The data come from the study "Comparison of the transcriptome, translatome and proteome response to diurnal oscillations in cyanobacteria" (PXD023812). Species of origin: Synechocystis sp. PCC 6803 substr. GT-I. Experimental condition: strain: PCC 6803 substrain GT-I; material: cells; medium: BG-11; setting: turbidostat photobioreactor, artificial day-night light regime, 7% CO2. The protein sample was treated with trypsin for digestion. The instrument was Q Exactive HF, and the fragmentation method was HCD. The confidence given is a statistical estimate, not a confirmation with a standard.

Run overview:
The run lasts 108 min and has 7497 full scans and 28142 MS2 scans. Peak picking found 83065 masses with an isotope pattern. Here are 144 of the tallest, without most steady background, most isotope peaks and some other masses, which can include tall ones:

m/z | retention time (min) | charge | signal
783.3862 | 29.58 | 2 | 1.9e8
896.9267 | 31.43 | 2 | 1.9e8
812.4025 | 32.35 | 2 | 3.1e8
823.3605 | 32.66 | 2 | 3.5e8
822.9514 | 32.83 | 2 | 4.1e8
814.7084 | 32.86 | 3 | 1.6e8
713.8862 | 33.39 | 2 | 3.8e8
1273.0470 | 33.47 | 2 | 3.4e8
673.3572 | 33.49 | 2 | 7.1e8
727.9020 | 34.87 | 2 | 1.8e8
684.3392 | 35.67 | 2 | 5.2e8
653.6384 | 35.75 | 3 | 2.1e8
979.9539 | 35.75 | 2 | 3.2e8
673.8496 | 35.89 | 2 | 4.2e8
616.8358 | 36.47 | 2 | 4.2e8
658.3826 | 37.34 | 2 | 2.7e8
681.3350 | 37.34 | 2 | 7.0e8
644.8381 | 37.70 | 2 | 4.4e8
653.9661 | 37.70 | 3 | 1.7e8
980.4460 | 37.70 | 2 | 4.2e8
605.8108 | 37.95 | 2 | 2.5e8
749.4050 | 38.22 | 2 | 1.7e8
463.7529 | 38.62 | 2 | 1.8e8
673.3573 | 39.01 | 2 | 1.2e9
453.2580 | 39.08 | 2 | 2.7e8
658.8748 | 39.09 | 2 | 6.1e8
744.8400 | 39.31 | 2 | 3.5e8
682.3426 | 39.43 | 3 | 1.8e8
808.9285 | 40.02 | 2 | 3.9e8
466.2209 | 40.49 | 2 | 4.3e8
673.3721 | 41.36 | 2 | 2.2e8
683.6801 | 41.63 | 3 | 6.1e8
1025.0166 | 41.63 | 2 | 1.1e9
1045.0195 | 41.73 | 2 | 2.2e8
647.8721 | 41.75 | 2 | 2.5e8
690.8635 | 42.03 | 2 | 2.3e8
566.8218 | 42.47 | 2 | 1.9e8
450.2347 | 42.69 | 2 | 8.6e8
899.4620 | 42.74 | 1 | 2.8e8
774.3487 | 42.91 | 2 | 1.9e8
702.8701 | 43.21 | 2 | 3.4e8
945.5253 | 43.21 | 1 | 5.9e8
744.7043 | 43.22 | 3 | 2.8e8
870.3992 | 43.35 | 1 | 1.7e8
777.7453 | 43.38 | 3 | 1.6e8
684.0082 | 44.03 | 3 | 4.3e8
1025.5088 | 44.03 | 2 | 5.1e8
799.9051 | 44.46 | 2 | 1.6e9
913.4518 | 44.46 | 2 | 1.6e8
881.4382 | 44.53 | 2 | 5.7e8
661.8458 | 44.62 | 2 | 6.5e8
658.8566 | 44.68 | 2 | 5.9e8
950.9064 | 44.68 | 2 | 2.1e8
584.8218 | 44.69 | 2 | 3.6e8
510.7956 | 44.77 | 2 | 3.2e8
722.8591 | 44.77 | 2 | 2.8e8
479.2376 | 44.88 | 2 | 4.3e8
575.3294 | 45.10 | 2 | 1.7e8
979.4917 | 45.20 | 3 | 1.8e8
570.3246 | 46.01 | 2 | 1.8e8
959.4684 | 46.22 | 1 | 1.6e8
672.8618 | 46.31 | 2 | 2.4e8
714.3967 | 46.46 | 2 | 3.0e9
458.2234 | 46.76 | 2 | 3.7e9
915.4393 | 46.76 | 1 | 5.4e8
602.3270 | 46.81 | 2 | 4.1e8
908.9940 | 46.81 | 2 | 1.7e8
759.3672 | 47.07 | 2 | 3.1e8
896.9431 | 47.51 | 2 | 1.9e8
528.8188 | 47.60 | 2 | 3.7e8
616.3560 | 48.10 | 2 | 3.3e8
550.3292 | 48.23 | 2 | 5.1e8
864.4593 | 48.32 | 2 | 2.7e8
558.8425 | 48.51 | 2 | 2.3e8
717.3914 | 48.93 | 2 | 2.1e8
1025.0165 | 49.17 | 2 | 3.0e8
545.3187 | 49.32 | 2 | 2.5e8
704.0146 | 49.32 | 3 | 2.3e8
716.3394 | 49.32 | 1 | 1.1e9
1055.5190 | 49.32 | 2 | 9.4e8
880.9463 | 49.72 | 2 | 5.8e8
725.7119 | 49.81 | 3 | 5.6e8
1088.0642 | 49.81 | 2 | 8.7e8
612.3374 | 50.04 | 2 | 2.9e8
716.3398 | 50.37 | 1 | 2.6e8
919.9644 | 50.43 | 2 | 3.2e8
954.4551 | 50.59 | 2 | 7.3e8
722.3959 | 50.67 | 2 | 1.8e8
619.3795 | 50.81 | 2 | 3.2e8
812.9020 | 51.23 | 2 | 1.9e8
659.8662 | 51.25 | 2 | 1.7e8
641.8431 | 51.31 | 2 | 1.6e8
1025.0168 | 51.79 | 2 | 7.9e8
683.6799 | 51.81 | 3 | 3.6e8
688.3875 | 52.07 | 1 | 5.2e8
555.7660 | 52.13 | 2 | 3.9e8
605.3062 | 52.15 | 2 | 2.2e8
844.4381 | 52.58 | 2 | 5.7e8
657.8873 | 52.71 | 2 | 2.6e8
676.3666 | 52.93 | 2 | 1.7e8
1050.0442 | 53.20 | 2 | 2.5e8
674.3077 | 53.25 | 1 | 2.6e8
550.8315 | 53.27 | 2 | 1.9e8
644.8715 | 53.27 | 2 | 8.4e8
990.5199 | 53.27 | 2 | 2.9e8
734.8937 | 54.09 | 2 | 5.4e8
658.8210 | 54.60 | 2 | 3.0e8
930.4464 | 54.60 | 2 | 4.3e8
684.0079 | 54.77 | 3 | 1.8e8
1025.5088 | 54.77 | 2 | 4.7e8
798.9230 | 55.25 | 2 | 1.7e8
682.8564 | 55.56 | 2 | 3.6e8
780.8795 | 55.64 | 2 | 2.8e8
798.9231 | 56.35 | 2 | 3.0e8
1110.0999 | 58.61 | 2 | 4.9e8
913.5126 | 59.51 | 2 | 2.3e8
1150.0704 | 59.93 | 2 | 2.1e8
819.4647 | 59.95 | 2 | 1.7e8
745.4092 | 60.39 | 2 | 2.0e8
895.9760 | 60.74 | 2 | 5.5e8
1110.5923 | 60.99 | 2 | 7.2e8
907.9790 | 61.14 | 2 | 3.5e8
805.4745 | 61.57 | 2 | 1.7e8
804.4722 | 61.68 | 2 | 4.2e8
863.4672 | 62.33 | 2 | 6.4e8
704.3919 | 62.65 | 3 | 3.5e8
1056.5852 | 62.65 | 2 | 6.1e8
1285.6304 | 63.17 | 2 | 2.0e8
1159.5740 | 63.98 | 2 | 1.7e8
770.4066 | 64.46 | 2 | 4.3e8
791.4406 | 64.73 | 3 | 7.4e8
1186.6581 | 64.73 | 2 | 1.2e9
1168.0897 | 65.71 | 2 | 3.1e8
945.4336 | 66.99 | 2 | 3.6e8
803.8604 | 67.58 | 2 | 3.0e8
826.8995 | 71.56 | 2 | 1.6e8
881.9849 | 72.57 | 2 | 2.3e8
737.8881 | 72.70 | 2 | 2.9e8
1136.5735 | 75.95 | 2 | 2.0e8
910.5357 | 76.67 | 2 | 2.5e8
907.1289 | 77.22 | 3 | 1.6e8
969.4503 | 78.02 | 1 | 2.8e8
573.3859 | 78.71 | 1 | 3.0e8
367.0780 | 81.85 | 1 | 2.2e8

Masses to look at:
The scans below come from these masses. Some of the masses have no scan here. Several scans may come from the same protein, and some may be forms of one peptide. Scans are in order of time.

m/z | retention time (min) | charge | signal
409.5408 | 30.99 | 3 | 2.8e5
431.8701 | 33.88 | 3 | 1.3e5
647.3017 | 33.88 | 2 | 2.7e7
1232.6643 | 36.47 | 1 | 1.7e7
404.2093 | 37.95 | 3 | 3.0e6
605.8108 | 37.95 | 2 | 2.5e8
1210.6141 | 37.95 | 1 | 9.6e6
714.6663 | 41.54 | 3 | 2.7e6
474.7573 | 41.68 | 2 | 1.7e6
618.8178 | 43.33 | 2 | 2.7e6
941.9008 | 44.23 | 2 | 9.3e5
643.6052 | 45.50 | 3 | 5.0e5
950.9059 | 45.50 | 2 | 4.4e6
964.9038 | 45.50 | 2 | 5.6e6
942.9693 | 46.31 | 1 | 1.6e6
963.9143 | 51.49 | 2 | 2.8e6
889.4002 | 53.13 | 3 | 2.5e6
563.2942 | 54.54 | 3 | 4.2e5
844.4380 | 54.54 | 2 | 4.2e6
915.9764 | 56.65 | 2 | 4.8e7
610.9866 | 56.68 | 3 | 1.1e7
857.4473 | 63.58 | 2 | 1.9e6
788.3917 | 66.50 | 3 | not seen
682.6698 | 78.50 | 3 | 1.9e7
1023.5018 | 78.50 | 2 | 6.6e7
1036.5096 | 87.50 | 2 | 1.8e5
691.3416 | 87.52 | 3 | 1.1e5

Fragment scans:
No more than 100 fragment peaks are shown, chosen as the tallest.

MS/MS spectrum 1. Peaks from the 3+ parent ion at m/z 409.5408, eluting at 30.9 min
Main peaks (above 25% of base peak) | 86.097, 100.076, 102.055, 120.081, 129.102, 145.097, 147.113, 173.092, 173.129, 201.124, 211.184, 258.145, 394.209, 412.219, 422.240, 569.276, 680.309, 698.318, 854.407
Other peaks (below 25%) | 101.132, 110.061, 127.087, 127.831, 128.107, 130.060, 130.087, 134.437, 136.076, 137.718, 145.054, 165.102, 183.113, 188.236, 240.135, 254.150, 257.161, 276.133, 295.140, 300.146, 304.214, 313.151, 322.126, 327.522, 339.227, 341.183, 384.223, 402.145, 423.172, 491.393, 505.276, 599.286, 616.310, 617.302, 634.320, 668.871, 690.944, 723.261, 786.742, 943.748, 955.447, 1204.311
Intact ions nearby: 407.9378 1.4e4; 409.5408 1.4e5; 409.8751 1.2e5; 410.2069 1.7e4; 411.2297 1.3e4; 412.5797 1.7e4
Fragment annotation:
y1 147.113
y3 422.240
y4 569.276
y5 698.318
y7 854.407
y8 955.447
b2 173.092
y1-H2O 129.102
y1-NH3 130.087
y2-H2O 257.161
y2-NH3 258.145
y4-CH4SO 505.276
y5-CH4SO 634.320
y5-H2O 680.309
b3-H2O 254.150
b5-H2O 412.219
a2 145.097
internal-M[+15.9949]FQ 423.172
immonium E 102.055
immonium F 120.081
Top candidate: ATVTGVEM[+15.9949]FQK [99%]

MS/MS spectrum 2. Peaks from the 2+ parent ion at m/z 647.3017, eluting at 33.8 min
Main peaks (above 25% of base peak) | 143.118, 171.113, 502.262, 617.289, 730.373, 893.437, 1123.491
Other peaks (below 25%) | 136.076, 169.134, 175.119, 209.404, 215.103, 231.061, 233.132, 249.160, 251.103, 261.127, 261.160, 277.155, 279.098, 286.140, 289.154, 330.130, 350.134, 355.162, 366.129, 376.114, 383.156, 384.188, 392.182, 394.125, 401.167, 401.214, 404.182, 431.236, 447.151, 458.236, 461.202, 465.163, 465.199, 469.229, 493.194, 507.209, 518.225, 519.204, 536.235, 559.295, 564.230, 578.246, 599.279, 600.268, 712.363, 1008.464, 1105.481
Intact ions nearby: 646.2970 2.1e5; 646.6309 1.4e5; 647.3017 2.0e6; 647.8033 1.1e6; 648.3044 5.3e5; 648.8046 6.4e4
Fragment annotation:
y1 175.119
y3 401.214
y4 502.262
y5 617.289
y6 730.373
y7 893.437
y8 1008.464
y9 1123.491
b2 171.113
b3 286.140
b4 401.167
b5 564.230
y3-NH3 384.188
y5-H2O 599.279
y5-NH3 600.268
y6-H2O 712.363
y9-H2O 1105.481
b4-H2O 383.156
a2 143.118
a5 536.235
internal-VD 215.103
internal-DD 231.061
internal-YI-CO 249.160
internal-DY-CO 251.103
internal-YI 277.155
internal-DY 279.098
internal-VDD 330.130
internal-DYI 392.182
internal-DDY 394.125
internal-VDDY 493.194
internal-DDYI 507.209
immonium Y 136.076
Top candidate: AVDDYIDTPER [99%]

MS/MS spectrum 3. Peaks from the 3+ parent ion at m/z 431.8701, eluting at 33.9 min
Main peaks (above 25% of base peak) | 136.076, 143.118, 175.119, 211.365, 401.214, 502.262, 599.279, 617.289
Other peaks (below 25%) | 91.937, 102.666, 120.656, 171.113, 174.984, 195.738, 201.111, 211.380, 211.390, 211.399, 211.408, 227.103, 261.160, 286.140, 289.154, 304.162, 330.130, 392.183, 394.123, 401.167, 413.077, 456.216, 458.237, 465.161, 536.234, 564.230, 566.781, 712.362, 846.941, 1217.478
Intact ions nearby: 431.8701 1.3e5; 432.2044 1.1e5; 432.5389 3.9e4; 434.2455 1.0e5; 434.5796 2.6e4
Same neutral mass as scan 2, at another charge and at about the same time. Recurring here: scan 2's b2, b3, b4, b5, y1, y3, y4 and y5.
Fragment annotation:
y1 175.119
y2 304.162
y3 401.214
y3²⁺ 201.111
y4 502.262
y5 617.289
b2 171.113
b3 286.140
b4 401.167
b5 564.230
y5-H2O 599.279
y6-H2O 712.362
a2 143.118
a5 536.234
internal-PE 227.103
internal-VDD 330.130
internal-DYI 392.183
internal-DDY 394.123
immonium Y 136.076
Top candidate: AVDDYIDTPER [99%]

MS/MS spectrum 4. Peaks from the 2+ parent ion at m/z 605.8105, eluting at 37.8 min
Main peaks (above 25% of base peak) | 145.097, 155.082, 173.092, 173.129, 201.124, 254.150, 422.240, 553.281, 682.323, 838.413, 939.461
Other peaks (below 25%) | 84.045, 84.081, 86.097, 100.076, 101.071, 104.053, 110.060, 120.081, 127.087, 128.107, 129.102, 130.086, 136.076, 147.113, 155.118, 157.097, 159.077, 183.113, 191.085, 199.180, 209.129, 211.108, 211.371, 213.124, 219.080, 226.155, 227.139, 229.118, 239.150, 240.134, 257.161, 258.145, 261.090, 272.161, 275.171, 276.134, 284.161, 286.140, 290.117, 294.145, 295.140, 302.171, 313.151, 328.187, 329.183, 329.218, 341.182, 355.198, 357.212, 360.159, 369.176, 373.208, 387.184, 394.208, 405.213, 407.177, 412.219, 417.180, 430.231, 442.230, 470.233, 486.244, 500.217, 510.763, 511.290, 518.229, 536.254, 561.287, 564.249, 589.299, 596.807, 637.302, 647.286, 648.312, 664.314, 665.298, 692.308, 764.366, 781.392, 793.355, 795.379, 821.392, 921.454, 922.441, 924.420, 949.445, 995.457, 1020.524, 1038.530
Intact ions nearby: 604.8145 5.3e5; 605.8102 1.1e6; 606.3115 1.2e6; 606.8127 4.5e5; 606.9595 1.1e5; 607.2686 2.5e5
Compared with scan 1, this peptide measures about 15.99 Da lighter. The peaks in common include that scan's b2, y1 and y3. Shifted by that mass: scan 1's y4 to 553.281, y5 to 682.323, y7 to 838.413, y8 to 939.461.
Fragment annotation:
y1 147.113
y2 275.171
y3 422.240
y4 553.281
y5 682.323
y6 781.392
y7 838.413
y8 939.461
y8²⁺ 470.233
y9 1038.530
b2 173.092
b3 272.161
b4 373.208
b5 430.231
y1-H2O 129.102
y1-NH3 130.086
y2-H2O 257.161
y2-NH3 258.145
y3-NH3 405.213
y4-NH3 536.254
y5-H2O 664.314
y5-NH3 665.298
y6-NH3 764.366
y7-NH3 821.392
y8-H2O 921.454
y8-NH3 922.441
y9-H2O 1020.524
y9-H2O²⁺ 510.763
y10-H2O²⁺ 561.287
b2-H2O 155.082
b3-H2O 254.150
b4-H2O 355.198
b5-H2O 412.219
b6-H2O 511.290
a2 145.097
precursor-H2O²⁺ 596.807
internal-GV 157.097
internal-TG 159.077
internal-TV-CO 173.129
internal-TV-H2O 183.113
internal-TV 201.124
internal-VE-H2O 211.108
internal-VE 229.118
internal-EM 261.090
internal-FQ 276.134
internal-TVT-H2O 284.161
internal-GVE 286.140
internal-TVT 302.171
internal-VTGV 357.212
internal-VEM 360.159
internal-MFQ 407.177
internal-GVEM 417.180
immonium E-H2O 84.045
immonium K-NH3 84.081
immonium Q 101.071
immonium M 104.053
immonium F 120.081
Top candidate: ATVTGVEMFQK [99%]

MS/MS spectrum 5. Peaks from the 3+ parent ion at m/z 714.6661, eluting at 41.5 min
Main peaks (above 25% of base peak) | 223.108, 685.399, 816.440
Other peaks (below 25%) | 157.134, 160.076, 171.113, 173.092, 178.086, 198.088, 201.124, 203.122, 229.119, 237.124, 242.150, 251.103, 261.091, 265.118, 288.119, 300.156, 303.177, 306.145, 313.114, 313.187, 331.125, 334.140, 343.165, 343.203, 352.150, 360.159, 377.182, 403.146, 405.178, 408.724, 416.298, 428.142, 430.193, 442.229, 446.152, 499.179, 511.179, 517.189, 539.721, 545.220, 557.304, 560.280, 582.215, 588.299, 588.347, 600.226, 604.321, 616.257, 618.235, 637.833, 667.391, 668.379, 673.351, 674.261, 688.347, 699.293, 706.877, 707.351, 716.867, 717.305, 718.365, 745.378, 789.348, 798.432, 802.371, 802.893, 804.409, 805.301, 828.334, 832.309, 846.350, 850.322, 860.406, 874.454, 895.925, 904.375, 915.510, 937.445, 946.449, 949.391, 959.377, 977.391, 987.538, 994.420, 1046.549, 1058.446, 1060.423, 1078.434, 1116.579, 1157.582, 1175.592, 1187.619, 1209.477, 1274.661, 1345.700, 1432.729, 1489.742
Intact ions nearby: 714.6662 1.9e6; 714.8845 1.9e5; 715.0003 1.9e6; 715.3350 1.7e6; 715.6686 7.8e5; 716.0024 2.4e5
Fragment annotation:
y3 416.298
y5 588.347
y6 685.399
y6²⁺ 343.203
y7 816.440
y7²⁺ 408.724
y8 915.510
y9 1046.549
y10 1175.592
y10²⁺ 588.299
y11 1274.661
y11²⁺ 637.833
y12 1345.700
y12²⁺ 673.351
y13 1432.729
y13²⁺ 716.867
y14 1489.742
y14²⁺ 745.378
y15²⁺ 802.893
y16²⁺ 860.406
y17²⁺ 895.925
y18²⁺ 946.449
b2 251.103
b3 352.150
y6-H2O 667.391
y6-NH3 668.379
y7-H2O 798.432
y10-H2O 1157.582
y18-H2O²⁺ 937.445
b3-H2O 334.140
b4-H2O 405.178
b9-H2O 850.322
b10-H2O 949.391
b11-H2O 1078.434
b12-H2O 1209.477
a2 223.108
internal-AV 171.113
internal-TA 173.092
internal-VE-CO 201.124
internal-VE 229.119
internal-YT-CO 237.124
internal-EM 261.091
internal-YT 265.118
internal-TAD 288.119
internal-AVE 300.156
internal-DGSA 331.125
internal-VEM 360.159
internal-TADD 403.146
Top candidate: SYTADDGSAVEMVMPGDRIK [99%]

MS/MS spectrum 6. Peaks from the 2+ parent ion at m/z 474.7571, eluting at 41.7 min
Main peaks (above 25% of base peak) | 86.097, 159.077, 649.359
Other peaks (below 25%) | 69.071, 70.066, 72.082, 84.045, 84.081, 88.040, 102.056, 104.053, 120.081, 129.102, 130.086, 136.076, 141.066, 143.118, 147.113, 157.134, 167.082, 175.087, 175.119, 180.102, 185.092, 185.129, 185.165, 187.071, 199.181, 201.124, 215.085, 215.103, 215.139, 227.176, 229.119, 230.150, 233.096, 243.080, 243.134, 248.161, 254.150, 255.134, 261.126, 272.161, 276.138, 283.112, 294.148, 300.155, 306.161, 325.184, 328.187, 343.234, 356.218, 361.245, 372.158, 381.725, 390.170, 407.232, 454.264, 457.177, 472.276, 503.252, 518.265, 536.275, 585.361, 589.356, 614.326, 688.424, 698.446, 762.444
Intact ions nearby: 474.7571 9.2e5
Fragment annotation:
y1 147.113
y2 294.148
y3 407.232
y4 536.275
y5 649.359
y5²⁺ 325.184
y6 762.444
y6²⁺ 381.725
b2 187.071
b3 300.155
y1-H2O 129.102
y1-NH3 130.086
y2-CH4SO 230.150
y2-H2O 276.138
y3-CH4SO 343.234
y4-CH4SO 472.276
y4-H2O 518.265
y5-CH4SO 585.361
y6-CH4SO 698.446
a1 88.040
a2 159.077
a3 272.161
internal-AI-CO 157.134
internal-AI 185.129
internal-IL-CO 199.181
internal-LE-CO 215.139
internal-IL 227.176
internal-LE 243.134
internal-LM[+15.9949] 261.126
internal-ILE 356.218
internal-ELM[+15.9949]-H2O 372.158
internal-ELM[+15.9949] 390.170
internal-LELM[+15.9949] 503.252
immonium E-H2O 84.045
immonium K-NH3 84.081
immonium L/I 86.097
immonium E 102.056
immonium M 104.053
Top candidate: DAILELM[+15.9949]K [99%]

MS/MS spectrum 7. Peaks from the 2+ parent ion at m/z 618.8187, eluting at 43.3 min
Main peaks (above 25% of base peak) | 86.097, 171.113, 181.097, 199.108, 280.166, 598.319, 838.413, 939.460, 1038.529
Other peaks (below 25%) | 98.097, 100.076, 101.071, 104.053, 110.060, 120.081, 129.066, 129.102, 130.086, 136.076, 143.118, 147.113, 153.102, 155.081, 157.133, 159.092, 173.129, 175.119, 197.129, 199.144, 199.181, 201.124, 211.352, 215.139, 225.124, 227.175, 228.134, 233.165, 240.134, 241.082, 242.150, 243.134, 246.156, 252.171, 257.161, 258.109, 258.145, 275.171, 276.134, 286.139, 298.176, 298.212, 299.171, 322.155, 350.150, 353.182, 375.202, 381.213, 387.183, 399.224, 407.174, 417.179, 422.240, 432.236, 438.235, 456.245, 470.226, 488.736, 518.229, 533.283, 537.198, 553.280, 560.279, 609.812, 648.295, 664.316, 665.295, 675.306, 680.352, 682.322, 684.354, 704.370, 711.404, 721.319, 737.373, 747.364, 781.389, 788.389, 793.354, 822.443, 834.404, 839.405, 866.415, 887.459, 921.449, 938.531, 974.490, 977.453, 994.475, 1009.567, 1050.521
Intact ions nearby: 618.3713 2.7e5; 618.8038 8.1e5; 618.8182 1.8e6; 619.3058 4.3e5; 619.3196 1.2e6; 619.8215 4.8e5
Against scan 4, this peptide measures about 26.02 Da heavier. Recurring here: scan 4's y2, y3, y4, y5, y6, y7, y8 and y9. Shifted by that mass: that scan's b2 to 199.108, b3 to 298.176, b4 to 399.224, b5 to 456.245.
Fragment annotation:
y1 147.113
y2 275.171
y3 422.240
y4 553.280
y5 682.322
y6 781.389
y7 838.413
y8 939.460
y9 1038.529
b2 199.108
b3 298.176
b4 399.224
b5 456.245
b7 684.354
y1-H2O 129.102
y1-NH3 130.086
y2-H2O 257.161
y2-NH3 258.145
y5-H2O 664.316
y5-NH3 665.295
y8-H2O 921.449
b2-H2O 181.097
b3-H2O 280.166
b4-H2O 381.213
b5-H2O 438.235
a2 171.113
precursor-H2O²⁺ 609.812
internal-TV-CO 173.129
internal-TV 201.124
internal-FQ 276.134
internal-GVE 286.139
internal-MFQ 407.174
internal-GVEM 417.179
immonium Q 101.071
immonium M 104.053
immonium F 120.081
Top candidate: [+26.0157]-ATVTGVEMFQK [85%]

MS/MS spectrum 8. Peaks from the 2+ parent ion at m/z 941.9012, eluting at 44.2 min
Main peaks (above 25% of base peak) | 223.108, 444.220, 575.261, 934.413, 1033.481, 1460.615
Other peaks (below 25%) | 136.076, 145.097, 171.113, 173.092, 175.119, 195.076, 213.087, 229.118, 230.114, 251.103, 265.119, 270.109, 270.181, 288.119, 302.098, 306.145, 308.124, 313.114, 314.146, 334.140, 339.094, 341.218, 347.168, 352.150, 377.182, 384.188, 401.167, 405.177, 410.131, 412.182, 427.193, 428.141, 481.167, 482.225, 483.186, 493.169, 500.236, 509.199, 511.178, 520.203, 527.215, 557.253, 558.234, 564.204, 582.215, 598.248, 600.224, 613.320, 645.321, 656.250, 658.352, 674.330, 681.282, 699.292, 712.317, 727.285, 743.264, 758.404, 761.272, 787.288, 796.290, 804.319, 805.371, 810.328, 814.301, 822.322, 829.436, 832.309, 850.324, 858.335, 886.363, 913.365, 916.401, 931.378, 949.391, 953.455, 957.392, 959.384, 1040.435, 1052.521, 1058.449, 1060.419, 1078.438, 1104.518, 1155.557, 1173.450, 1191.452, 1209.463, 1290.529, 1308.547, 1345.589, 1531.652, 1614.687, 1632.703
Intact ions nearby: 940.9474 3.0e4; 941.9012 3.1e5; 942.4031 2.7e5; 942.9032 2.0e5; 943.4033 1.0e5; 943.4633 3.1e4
Fragment annotation:
y1 175.119
y3 347.168
y4 444.220
y5 575.261
y6 674.330
y7 805.371
y8 934.413
y9 1033.481
y10 1104.518
y13 1345.589
y14 1460.615
y15 1531.652
y16 1632.703
b2 251.103
b3 352.150
b9 850.324
b10 949.391
b11 1078.438
b12 1209.463
b13 1308.547
y4-NH3 427.193
y5-H2O 557.253
y5-NH3 558.234
y8-H2O 916.401
y16-H2O 1614.687
b3-H2O 334.140
b4-H2O 405.177
b5-H2O 520.203
b8-H2O 761.272
b9-H2O 832.309
b10-H2O 931.378
b11-H2O 1060.419
b13-H2O 1290.529
a2 223.108
a9 822.322
internal-TA-CO 145.097
internal-AV 171.113
internal-TA 173.092
internal-VE 229.118
internal-YT 265.119
internal-PGD 270.109
internal-TAD 288.119
internal-D[-18.0106]GSA 313.114
immonium Y 136.076
Top candidate: SYTADD[-18.0106]GSAVEMVMPGDR [75%]; SYTADDGS[-18.0106]AVEMVMPGDR [10%]
Same sequence; the site is what is uncertain.

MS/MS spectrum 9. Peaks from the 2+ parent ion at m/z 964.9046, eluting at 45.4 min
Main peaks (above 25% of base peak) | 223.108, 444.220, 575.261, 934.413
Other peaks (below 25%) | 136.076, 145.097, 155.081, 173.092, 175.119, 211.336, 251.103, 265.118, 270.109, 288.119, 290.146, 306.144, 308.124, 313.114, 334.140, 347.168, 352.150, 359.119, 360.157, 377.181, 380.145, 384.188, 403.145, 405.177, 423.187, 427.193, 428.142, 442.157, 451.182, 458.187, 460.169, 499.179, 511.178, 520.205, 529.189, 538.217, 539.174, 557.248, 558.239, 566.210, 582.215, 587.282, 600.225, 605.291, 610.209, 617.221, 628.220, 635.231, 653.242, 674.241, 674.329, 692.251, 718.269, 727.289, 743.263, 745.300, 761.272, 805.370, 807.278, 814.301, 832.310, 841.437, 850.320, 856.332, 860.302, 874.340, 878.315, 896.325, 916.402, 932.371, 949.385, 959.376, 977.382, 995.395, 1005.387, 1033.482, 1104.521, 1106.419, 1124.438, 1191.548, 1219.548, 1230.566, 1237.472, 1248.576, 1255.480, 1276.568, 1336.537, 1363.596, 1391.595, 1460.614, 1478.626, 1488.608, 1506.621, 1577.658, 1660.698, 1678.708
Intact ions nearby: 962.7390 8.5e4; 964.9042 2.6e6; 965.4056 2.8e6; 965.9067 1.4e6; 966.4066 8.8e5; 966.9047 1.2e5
Relative to scan 5, the neutral mass is about 213.18 Da lighter. Recurring here: scan 5's b2 and b3. Moved by the same mass: scan 5's y13 to 1219.548 (y11 here), y14 to 1276.568 (y12 here).
Fragment annotation:
y1 175.119
y2 290.146
y3 347.168
y4 444.220
y5 575.261
y6 674.329
y7 805.370
y8 934.413
y9 1033.482
y10 1104.521
y11 1219.548
y12 1276.568
y13 1391.595
y14 1506.621
y15 1577.658
y16 1678.708
b2 251.103
b3 352.150
b4 423.187
b5 538.217
b6 653.242
b9 896.325
b10 995.395
b11 1124.438
b12 1255.480
y4-NH3 427.193
y5-H2O 557.248
y5-NH3 558.239
y8-H2O 916.402
y14-H2O 1488.608
y14-NH3²⁺ 745.300
y16-H2O 1660.698
b3-H2O 334.140
b4-H2O 405.177
b5-H2O 520.205
b6-H2O 635.231
b7-H2O 692.251
b8-H2O 807.278
b9-H2O 878.315
b10-H2O 977.382
b11-H2O 1106.419
b12-H2O 1237.472
b13-H2O 1336.537
a2 223.108
internal-TA-CO 145.097
internal-PG 155.081
internal-TA 173.092
internal-YT 265.118
internal-PGD 270.109
internal-TAD 288.119
internal-ADDG 359.119
internal-VEM 360.157
internal-TADD 403.145
internal-YTAD 451.182
immonium Y 136.076
Top candidate: SYTADDGS[+27.9949]AVEMVMPGDR [90%]

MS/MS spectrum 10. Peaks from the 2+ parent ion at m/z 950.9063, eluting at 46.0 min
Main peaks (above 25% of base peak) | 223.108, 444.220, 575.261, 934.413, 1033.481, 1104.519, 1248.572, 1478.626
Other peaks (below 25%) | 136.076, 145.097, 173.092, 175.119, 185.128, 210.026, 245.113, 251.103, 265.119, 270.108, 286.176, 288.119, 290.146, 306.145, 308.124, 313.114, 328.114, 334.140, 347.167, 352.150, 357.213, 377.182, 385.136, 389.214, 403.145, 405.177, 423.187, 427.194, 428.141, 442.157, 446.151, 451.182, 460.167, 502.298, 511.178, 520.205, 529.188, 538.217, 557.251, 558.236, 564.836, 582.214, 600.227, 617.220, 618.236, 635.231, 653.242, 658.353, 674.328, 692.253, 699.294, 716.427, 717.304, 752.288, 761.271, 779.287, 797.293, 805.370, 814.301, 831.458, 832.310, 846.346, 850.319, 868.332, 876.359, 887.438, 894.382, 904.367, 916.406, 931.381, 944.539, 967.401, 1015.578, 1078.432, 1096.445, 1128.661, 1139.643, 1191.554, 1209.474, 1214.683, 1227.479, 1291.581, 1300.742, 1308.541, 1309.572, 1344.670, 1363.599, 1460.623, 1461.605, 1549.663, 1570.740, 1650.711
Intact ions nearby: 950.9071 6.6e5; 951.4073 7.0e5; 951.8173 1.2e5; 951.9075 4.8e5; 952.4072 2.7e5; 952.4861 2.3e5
Compared with scan 9, this peptide measures about 28.00 Da lighter. The peaks in common include that scan's y3, y4, y5, y6, y7, y8, y9 and y10. Shifted by that mass: that scan's b9 to 868.332, b10 to 967.401, b11 to 1096.445, b12 to 1227.479, y11 to 1191.554.
Fragment annotation:
y1 175.119
y2 290.146
y3 347.167
y4 444.220
y5 575.261
y6 674.328
y7 805.370
y8 934.413
y9 1033.481
y10 1104.519
y11 1191.554
y12 1248.572
y13 1363.599
y14 1478.626
y15 1549.663
y16 1650.711
b2 251.103
b3 352.150
b4 423.187
b5 538.217
b6 653.242
b8 797.293
b9 868.332
b10 967.401
b11 1096.445
b12 1227.479
y4-NH3 427.194
y5-H2O 557.251
y5-NH3 558.236
y8-H2O 916.406
y14-H2O 1460.623
y14-NH3 1461.605
b3-H2O 334.140
b4-H2O 405.177
b5-H2O 520.205
b6-H2O 635.231
b7-H2O 692.253
b8-H2O 779.287
b9-H2O 850.319
b11-H2O 1078.432
b12-H2O 1209.474
b13-H2O 1308.541
a2 223.108
internal-TA-CO 145.097
internal-TA 173.092
internal-YT 265.119
internal-PGD 270.108
internal-TAD 288.119
internal-TADD 403.145
internal-YTAD 451.182
immonium Y 136.076
Top candidate: SYTADDGSAVEMVMPGDR [99%]

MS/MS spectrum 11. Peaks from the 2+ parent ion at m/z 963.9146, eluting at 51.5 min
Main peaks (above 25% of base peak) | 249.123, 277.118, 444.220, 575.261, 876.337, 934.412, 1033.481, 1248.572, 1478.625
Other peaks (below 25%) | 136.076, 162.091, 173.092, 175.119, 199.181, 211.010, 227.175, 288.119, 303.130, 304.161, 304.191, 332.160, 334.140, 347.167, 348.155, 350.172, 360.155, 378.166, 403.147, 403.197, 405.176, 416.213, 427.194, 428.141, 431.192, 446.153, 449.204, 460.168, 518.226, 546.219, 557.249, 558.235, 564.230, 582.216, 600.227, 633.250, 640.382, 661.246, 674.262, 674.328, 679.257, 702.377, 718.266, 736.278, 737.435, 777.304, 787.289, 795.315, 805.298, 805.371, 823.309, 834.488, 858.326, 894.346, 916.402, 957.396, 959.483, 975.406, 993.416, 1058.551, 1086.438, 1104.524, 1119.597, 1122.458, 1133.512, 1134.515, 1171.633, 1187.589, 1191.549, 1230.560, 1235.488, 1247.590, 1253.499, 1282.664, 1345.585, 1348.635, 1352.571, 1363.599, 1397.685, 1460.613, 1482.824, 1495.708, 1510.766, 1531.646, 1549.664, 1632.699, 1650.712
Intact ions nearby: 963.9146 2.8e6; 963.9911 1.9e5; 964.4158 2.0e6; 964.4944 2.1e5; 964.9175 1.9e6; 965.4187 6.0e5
Against scan 10, the neutral mass is about 26.02 Da heavier. Recurring here: scan 10's y9, y10, y11, y12, y13, y14, y15 and y16. Moved by the same mass: that scan's b2 to 277.118, b3 to 378.166, b4 to 449.204, b5 to 564.230, b6 to 679.257.
Fragment annotation:
y1 175.119
y3 347.167
y4 444.220
y5 575.261
y6 674.328
y7 805.371
y8 934.412
y9 1033.481
y10 1104.524
y11 1191.549
y12 1248.572
y13 1363.599
y14 1478.625
y15 1549.664
y16 1650.712
b2 277.118
b3 378.166
b4 449.204
b5 564.230
b6 679.257
b7 736.278
b8 823.309
b9 894.346
b10 993.416
b11 1122.458
b12 1253.499
b13 1352.571
y4-NH3 427.194
y5-H2O 557.249
y5-NH3 558.235
y8-H2O 916.402
y12-H2O 1230.560
y13-H2O 1345.585
y14-H2O 1460.613
y15-H2O 1531.646
y16-H2O 1632.699
b3-H2O 360.155
b4-H2O 431.192
b5-H2O 546.219
b6-H2O 661.246
b7-H2O 718.266
b8-H2O 805.298
b9-H2O 876.337
b10-H2O 975.406
b12-H2O 1235.488
a2 249.123
a3 350.172
a8 795.315
internal-TA 173.092
internal-TAD 288.119
internal-TADD 403.147
immonium Y 136.076
Top candidate: [+26.0157]-SYTADDGSAVEMVMPGDR [60%]

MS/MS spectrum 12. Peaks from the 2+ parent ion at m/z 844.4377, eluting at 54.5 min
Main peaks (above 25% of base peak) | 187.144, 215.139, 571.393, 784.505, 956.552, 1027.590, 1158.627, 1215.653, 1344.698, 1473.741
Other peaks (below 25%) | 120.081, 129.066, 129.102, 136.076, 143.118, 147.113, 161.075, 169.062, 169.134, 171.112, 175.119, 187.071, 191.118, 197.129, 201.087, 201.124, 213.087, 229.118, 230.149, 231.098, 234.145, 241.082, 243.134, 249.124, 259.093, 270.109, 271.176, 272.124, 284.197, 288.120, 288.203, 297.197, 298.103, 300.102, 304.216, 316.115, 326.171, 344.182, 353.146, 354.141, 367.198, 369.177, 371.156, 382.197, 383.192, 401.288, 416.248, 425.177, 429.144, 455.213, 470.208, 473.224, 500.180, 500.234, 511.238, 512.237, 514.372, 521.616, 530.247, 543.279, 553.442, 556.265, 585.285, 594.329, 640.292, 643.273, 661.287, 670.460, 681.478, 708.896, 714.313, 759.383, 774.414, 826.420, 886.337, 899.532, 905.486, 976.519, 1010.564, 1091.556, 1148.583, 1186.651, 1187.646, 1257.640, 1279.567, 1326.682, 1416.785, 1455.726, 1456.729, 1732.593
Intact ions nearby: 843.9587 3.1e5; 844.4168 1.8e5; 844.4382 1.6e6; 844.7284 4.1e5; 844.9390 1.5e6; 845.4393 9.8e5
Fragment annotation:
y1 175.119
y2 288.203
y3 401.288
y4 514.372
y5 571.393
y6 670.460
y7 784.505
y8 899.532
y9 956.552
y10 1027.590
y11 1158.627
y12 1215.653
y13 1344.698
y14 1473.741
b2 215.139
b3 344.182
b4 473.224
b5 530.247
b6 661.287
y2-NH3 271.176
y10-NH3 1010.564
y13-H2O 1326.682
y14-H2O 1455.726
b2-H2O 197.129
b3-H2O 326.171
b4-H2O 455.213
b5-H2O 512.237
b6-H2O 643.273
b7-H2O 714.313
a2 187.144
internal-AG 129.066
internal-GL-CO 143.118
internal-EG-H2O 169.062
internal-GL 171.112
internal-EG 187.071
internal-EE-CO 231.098
internal-EE-H2O 241.082
internal-LE 243.134
internal-EE 259.093
internal-GLL 284.197
internal-EEG-H2O 298.103
internal-EEG 316.115
y14-H2O 13C 1456.729
Top candidate: TLEEGMAGDNVGLLLR [99%]

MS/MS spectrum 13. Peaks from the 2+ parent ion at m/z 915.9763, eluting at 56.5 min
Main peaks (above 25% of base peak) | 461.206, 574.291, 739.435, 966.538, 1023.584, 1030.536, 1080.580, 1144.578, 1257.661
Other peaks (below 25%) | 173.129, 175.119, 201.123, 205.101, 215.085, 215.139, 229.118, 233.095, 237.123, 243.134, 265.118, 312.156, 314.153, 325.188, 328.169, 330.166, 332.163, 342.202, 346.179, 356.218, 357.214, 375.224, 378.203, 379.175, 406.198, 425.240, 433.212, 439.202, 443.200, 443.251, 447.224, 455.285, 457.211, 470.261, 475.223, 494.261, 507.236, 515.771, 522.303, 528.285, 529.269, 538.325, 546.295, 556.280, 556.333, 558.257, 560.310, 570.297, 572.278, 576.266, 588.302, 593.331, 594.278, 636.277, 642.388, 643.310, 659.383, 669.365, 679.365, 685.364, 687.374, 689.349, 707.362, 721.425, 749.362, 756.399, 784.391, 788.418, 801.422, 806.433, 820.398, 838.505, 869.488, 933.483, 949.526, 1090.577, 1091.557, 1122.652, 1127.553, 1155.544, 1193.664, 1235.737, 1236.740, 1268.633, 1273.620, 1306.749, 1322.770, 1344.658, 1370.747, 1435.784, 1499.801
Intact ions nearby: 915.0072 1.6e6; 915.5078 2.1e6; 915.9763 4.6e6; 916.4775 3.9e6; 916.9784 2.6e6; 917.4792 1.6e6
Fragment annotation:
y1 175.119
y3 379.175
y4 507.236
y5 636.277
y6 749.362
y7 820.398
y8 933.483
y9 1030.536
y9²⁺ 515.771
y10 1144.578
y11 1257.661
y12 1370.747
y13 1499.801
b2 233.095
b3 332.163
b4 461.206
b5 574.291
b6 687.374
b7 801.422
y5-CH4SO 572.278
y6-CH4SO 685.364
y7-CH4SO 756.399
y8-CH4SO 869.488
y9-CH4SO 966.538
y10-CH4SO 1080.580
y10-NH3 1127.553
y11-CH4SO 1193.664
y12-CH4SO 1306.749
y13-CH4SO 1435.784
b2-H2O 215.085
b3-H2O 314.153
b4-H2O 443.200
b5-H2O 556.280
b6-H2O 669.365
b7-NH3 784.391
a2 205.101
a4 433.212
a5 546.295
a6 659.383
internal-TV-CO 173.129
internal-TV 201.123
internal-EL-CO 215.139
internal-VE 229.118
internal-EL 243.134
internal-TVE-H2O 312.156
internal-INP 325.188
internal-TVE 330.166
internal-VEL 342.202
internal-ELI 356.218
internal-TVEL 443.251
internal-VELI 455.285
internal-ELIN 470.261
Top candidate: MTVELINPIAIEQGM[+15.9949]R [99%]
Probably co-isolated: TYLESLVGQVPPGIEVK/2 at m/z 915.01, with b2 265.118, y3 375.224, b3 378.203, b5 594.278, b6 707.362, y7 739.435, b7 806.433, y8 838.505, y10 1023.584, b10 1090.577, y11 1122.652, y12 1235.737, y13 1322.770

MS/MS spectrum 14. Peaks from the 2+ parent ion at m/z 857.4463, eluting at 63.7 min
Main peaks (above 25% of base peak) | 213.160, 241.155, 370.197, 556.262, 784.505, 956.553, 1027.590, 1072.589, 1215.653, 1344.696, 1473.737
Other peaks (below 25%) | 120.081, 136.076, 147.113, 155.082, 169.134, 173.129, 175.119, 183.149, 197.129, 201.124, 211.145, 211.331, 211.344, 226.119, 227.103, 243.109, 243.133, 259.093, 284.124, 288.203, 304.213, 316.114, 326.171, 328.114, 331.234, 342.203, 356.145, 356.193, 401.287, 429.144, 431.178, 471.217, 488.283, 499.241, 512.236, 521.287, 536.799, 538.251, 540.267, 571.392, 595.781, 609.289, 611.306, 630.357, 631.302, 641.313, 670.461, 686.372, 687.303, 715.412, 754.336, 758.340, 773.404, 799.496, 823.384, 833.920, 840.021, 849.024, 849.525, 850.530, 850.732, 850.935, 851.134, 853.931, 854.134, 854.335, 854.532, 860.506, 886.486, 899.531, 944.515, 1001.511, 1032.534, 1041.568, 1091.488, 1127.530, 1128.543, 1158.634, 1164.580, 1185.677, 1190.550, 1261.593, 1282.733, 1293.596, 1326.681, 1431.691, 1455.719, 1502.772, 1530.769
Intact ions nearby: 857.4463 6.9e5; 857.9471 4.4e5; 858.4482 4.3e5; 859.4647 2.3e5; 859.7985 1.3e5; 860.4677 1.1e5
Compared with scan 12, the neutral mass is about 26.02 Da heavier. Recurring here: scan 12's y7, y8, y9, y10, y11, y12, y13 and y14. Moved by the same mass: that scan's b2 to 241.155, b3 to 370.197, b4 to 499.241, b5 to 556.262, b6 to 687.303.
Fragment annotation:
y1 175.119
y2 288.203
y3 401.287
y5 571.392
y6 670.461
y7 784.505
y8 899.531
y9 956.553
y10 1027.590
y11 1158.634
y12 1215.653
y13 1344.696
y14 1473.737
b2 241.155
b3 370.197
b4 499.241
b5 556.262
b6 687.303
b7 758.340
y13-H2O 1326.681
y14-H2O 1455.719
b5-H2O 538.251
a2 213.160
a3 342.203
internal-LE 243.133
internal-EE 259.093
internal-EEG 316.114
Top candidate: [+26.0157]-TLEEGMAGDNVGLLLR [85%]

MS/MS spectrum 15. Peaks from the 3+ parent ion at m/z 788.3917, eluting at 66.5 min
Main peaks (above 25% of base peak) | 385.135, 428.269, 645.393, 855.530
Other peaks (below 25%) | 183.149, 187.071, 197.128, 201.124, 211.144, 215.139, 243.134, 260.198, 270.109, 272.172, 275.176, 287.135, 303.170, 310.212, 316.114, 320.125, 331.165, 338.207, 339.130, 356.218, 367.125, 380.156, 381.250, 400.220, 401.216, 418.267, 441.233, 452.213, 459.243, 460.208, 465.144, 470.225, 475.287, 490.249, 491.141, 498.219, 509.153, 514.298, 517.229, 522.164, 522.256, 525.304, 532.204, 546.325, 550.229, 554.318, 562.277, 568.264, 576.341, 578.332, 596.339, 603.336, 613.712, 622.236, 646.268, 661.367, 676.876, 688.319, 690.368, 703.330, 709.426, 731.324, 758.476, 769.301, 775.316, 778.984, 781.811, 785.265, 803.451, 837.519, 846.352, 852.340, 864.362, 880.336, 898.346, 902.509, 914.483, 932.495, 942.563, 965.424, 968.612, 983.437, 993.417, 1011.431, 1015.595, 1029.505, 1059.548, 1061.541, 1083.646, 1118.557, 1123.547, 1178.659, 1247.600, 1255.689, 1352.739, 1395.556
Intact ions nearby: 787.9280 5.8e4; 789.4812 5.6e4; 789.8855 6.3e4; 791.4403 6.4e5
Fragment annotation:
y2 260.198
y4 418.267
y5 475.287
y6 546.325
y7 645.393
y8 758.476
y9 855.530
y9²⁺ 428.269
y10 968.612
y11 1083.646
y13 1255.689
y14 1352.739
y14²⁺ 676.876
b2 243.134
b3 356.218
b7 864.362
b8 1011.431
b12 1395.556
y4-NH3²⁺ 201.124
y9-H2O 837.519
b3-H2O 338.207
b5-H2O 568.264
b6-H2O 731.324
b7-H2O 846.352
b8-H2O 993.417
a2 215.139
a8 983.437
internal-IP-CO 183.149
internal-IP 211.144
internal-PGD 270.109
internal-AGSA 287.135
internal-PIV 310.212
internal-PIVA 381.250
internal-PGDD 385.135
internal-PGDDI 498.219
internal-S[+27.9949]DYD 509.153
internal-PIVAGS 525.304
Top candidate: ELLS[+27.9949]DYDFPGDDIPIVAGSALK [85%]

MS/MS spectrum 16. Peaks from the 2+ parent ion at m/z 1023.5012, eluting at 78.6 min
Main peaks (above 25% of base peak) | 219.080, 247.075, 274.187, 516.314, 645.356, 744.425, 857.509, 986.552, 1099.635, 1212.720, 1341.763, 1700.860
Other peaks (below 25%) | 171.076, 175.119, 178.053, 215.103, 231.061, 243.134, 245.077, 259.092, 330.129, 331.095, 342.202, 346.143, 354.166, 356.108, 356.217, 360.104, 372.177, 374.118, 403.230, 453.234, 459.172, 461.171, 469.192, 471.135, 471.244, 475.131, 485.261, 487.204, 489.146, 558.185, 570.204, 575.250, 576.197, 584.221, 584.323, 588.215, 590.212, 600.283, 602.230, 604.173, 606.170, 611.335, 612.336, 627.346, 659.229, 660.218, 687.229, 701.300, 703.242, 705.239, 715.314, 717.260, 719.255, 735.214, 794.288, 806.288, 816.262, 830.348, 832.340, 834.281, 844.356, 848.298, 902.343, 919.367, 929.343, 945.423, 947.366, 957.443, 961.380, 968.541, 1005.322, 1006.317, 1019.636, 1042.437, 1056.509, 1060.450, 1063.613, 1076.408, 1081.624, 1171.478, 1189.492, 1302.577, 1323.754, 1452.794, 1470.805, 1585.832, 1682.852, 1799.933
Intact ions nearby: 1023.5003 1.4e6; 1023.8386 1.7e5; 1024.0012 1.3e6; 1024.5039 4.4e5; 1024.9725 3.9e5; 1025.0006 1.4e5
Fragment annotation:
y1 175.119
y2 274.187
y3 403.230
y4 516.314
y5 645.356
y6 744.425
y7 857.509
y8 986.552
y9 1099.635
y10 1212.720
y11 1341.763
y12 1470.805
y13 1585.832
y14 1700.860
y15 1799.933
b2 247.075
b3 346.143
b4 461.171
b5 576.197
b6 705.239
b7 834.281
b8 947.366
b9 1060.450
b10 1189.492
b11 1302.577
y5-H2O 627.346
y8-H2O 968.541
y8-NH3²⁺ 485.261
y9-H2O 1081.624
y11-H2O 1323.754
y12-H2O 1452.794
y14-H2O 1682.852
b5-H2O 558.185
b6-H2O 687.229
b9-H2O 1042.437
b10-H2O 1171.478
a2 219.080
a7 806.288
a8 919.367
internal-VD 215.103
internal-DD 231.061
internal-EL 243.134
internal-DE 245.077
internal-EE 259.092
internal-VDD 330.129
internal-ELV 342.202
internal-EEL-H2O 354.166
internal-DEE-H2O 356.108
internal-ELL 356.217
internal-DDE 360.104
internal-EEL 372.177
internal-DEE 374.118
internal-VDDE 459.172
internal-ELVE 471.244
internal-DEEL 487.204
internal-DDEE 489.146
Top candidate: DMVDDEELLELVELEVR [99%]

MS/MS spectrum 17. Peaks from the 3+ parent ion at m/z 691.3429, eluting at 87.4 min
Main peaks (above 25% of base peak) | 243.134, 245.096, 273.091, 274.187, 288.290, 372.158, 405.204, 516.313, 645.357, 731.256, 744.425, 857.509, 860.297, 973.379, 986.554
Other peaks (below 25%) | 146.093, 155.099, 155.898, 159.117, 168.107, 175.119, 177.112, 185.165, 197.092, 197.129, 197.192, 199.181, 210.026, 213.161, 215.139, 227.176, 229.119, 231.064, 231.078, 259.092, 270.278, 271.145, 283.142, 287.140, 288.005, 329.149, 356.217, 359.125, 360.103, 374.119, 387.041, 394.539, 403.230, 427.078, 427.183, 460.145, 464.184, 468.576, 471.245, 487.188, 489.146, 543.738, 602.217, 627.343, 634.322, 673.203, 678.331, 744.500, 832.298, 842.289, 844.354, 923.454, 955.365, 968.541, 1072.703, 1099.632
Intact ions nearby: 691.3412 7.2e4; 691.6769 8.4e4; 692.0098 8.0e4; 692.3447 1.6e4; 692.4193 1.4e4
Against scan 16, this peptide measures about 26.02 Da heavier. Shared peaks include scan 16's y2, y3, y4, y5, y6, y7, y8 and y9. Shifted by that mass: scan 16's b2 to 273.091, b3 to 372.158, b4 to 487.188, b5 to 602.217, b6 to 731.256.
Fragment annotation:
y1 175.119
y2 274.187
y3 403.230
y4 516.313
y5 645.357
y6 744.425
y7 857.509
y8 986.554
y9 1099.632
b2 273.091
b3 372.158
b4 487.188
b5 602.217
b6 731.256
b7 860.297
b8 973.379
y5-H2O 627.343
y8-H2O 968.541
b7-H2O 842.289
b8-H2O 955.365
a2 245.096
a7 832.298
internal-LV-CO 185.165
internal-LL-CO 199.181
internal-LV 213.161
internal-EL-CO 215.139
internal-LL 227.176
internal-VE 229.119
internal-DD 231.064
internal-EL 243.134
internal-EE 259.092
internal-ELL 356.217
internal-DDE 360.103
internal-DEE 374.119
internal-ELVE 471.245
internal-DDEE 489.146
Top candidate: [+26.0157]-DMVDDEELLELVELEVR [90%]

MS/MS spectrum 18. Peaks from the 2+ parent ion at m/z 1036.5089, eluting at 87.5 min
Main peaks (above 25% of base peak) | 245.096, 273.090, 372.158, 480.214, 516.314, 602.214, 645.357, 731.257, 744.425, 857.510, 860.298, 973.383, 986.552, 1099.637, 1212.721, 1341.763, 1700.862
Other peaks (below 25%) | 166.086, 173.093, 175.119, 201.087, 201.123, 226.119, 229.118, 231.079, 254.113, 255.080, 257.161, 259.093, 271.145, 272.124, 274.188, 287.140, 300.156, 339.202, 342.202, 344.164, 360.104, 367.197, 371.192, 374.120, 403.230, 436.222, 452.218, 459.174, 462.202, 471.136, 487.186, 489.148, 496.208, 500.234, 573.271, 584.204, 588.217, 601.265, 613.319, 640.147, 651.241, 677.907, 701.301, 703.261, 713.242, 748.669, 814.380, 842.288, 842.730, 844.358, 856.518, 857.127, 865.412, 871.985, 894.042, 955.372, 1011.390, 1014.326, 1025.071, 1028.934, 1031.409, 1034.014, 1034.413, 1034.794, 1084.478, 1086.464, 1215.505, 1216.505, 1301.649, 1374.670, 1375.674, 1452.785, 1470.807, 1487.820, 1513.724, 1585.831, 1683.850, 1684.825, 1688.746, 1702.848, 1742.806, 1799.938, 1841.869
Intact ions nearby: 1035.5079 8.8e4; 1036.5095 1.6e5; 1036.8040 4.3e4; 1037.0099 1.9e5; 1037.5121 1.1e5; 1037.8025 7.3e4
The same neutral mass as scan 17, at another charge and at about the same time. Recurring here: scan 17's y2, y3, y4, y5, y6, y7, y8 and y9.
Fragment annotation:
y1 175.119
y2 274.188
y3 403.230
y4 516.314
y5 645.357
y6 744.425
y7 857.510
y8 986.552
y9 1099.637
y10 1212.721
y11 1341.763
y12 1470.807
y13 1585.831
y14 1700.862
y15 1799.938
b2 273.090
b3 372.158
b4 487.186
b5 602.214
b6 731.257
b7 860.298
b8 973.383
b9 1086.464
b10 1215.505
y2-NH3 257.161
y12-H2O 1452.785
b2-H2O 255.080
b5-H2O 584.204
b6-H2O 713.242
b7-H2O 842.288
b8-H2O 955.372
a2 245.096
a3 344.164
a6 703.261
internal-VE-CO 201.123
internal-VE 229.118
internal-EE 259.093
internal-ELV 342.202
internal-DDE 360.104
internal-DEE 374.120
internal-VDDE 459.174
internal-DDEE 489.148
b10 13C 1216.505
Top candidate: [+26.0157]-DMVDDEELLELVELEVR [85%]

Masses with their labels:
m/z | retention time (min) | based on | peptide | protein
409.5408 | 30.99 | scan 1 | ATVTGVEM[+15.9949]FQK | tuf
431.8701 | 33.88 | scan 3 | AVDDYIDTPER | tuf
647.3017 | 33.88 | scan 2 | AVDDYIDTPER | tuf
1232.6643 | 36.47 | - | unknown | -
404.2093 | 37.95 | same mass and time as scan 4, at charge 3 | ATVTGVEMFQK | tuf
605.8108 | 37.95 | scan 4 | ATVTGVEMFQK | tuf
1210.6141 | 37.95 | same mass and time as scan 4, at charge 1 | ATVTGVEMFQK | tuf
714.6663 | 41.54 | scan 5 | SYTADDGSAVEMVMPGDRIK | tuf
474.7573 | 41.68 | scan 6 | DAILELM[+15.9949]K | tuf
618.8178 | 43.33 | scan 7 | [+26.0157]-ATVTGVEMFQK | tuf
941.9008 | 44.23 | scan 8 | SYTADD[-18.0106]GSAVEMVMPGDR (site uncertain) | tuf
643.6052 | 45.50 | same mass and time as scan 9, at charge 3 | SYTADDGS[+27.9949]AVEMVMPGDR | tuf
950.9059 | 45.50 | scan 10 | SYTADDGSAVEMVMPGDR | tuf
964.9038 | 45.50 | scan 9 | SYTADDGS[+27.9949]AVEMVMPGDR | tuf
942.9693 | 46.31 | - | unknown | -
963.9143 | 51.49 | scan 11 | [+26.0157]-SYTADDGSAVEMVMPGDR (uncertain) | tuf, if the peptide is right
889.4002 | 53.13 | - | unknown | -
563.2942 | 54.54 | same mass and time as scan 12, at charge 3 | TLEEGMAGDNVGLLLR | tuf
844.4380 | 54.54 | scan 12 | TLEEGMAGDNVGLLLR | tuf
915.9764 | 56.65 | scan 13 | MTVELINPIAIEQGM[+15.9949]R | tuf
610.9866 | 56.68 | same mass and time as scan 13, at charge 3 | MTVELINPIAIEQGM[+15.9949]R | tuf
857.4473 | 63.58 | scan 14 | [+26.0157]-TLEEGMAGDNVGLLLR | tuf
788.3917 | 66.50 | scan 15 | ELLS[+27.9949]DYDFPGDDIPIVAGSALK | tuf
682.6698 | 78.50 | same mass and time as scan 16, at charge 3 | DMVDDEELLELVELEVR | tuf
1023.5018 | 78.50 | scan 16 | DMVDDEELLELVELEVR | tuf
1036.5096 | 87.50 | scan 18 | [+26.0157]-DMVDDEELLELVELEVR | tuf
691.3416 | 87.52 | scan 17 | [+26.0157]-DMVDDEELLELVELEVR | tuf

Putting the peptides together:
- Scans 1, 2, 3, 4, 5, 6, 7, 8, 9, 10, 12, 13, 14, 15, 16, 17 and 18: 9 peptides of Elongation factor Tu (tuf, P74227). These scans cover residues 139-177, 187-205, 254-280 and 344-379 of its 399 residues. Scan 11 may belong here too.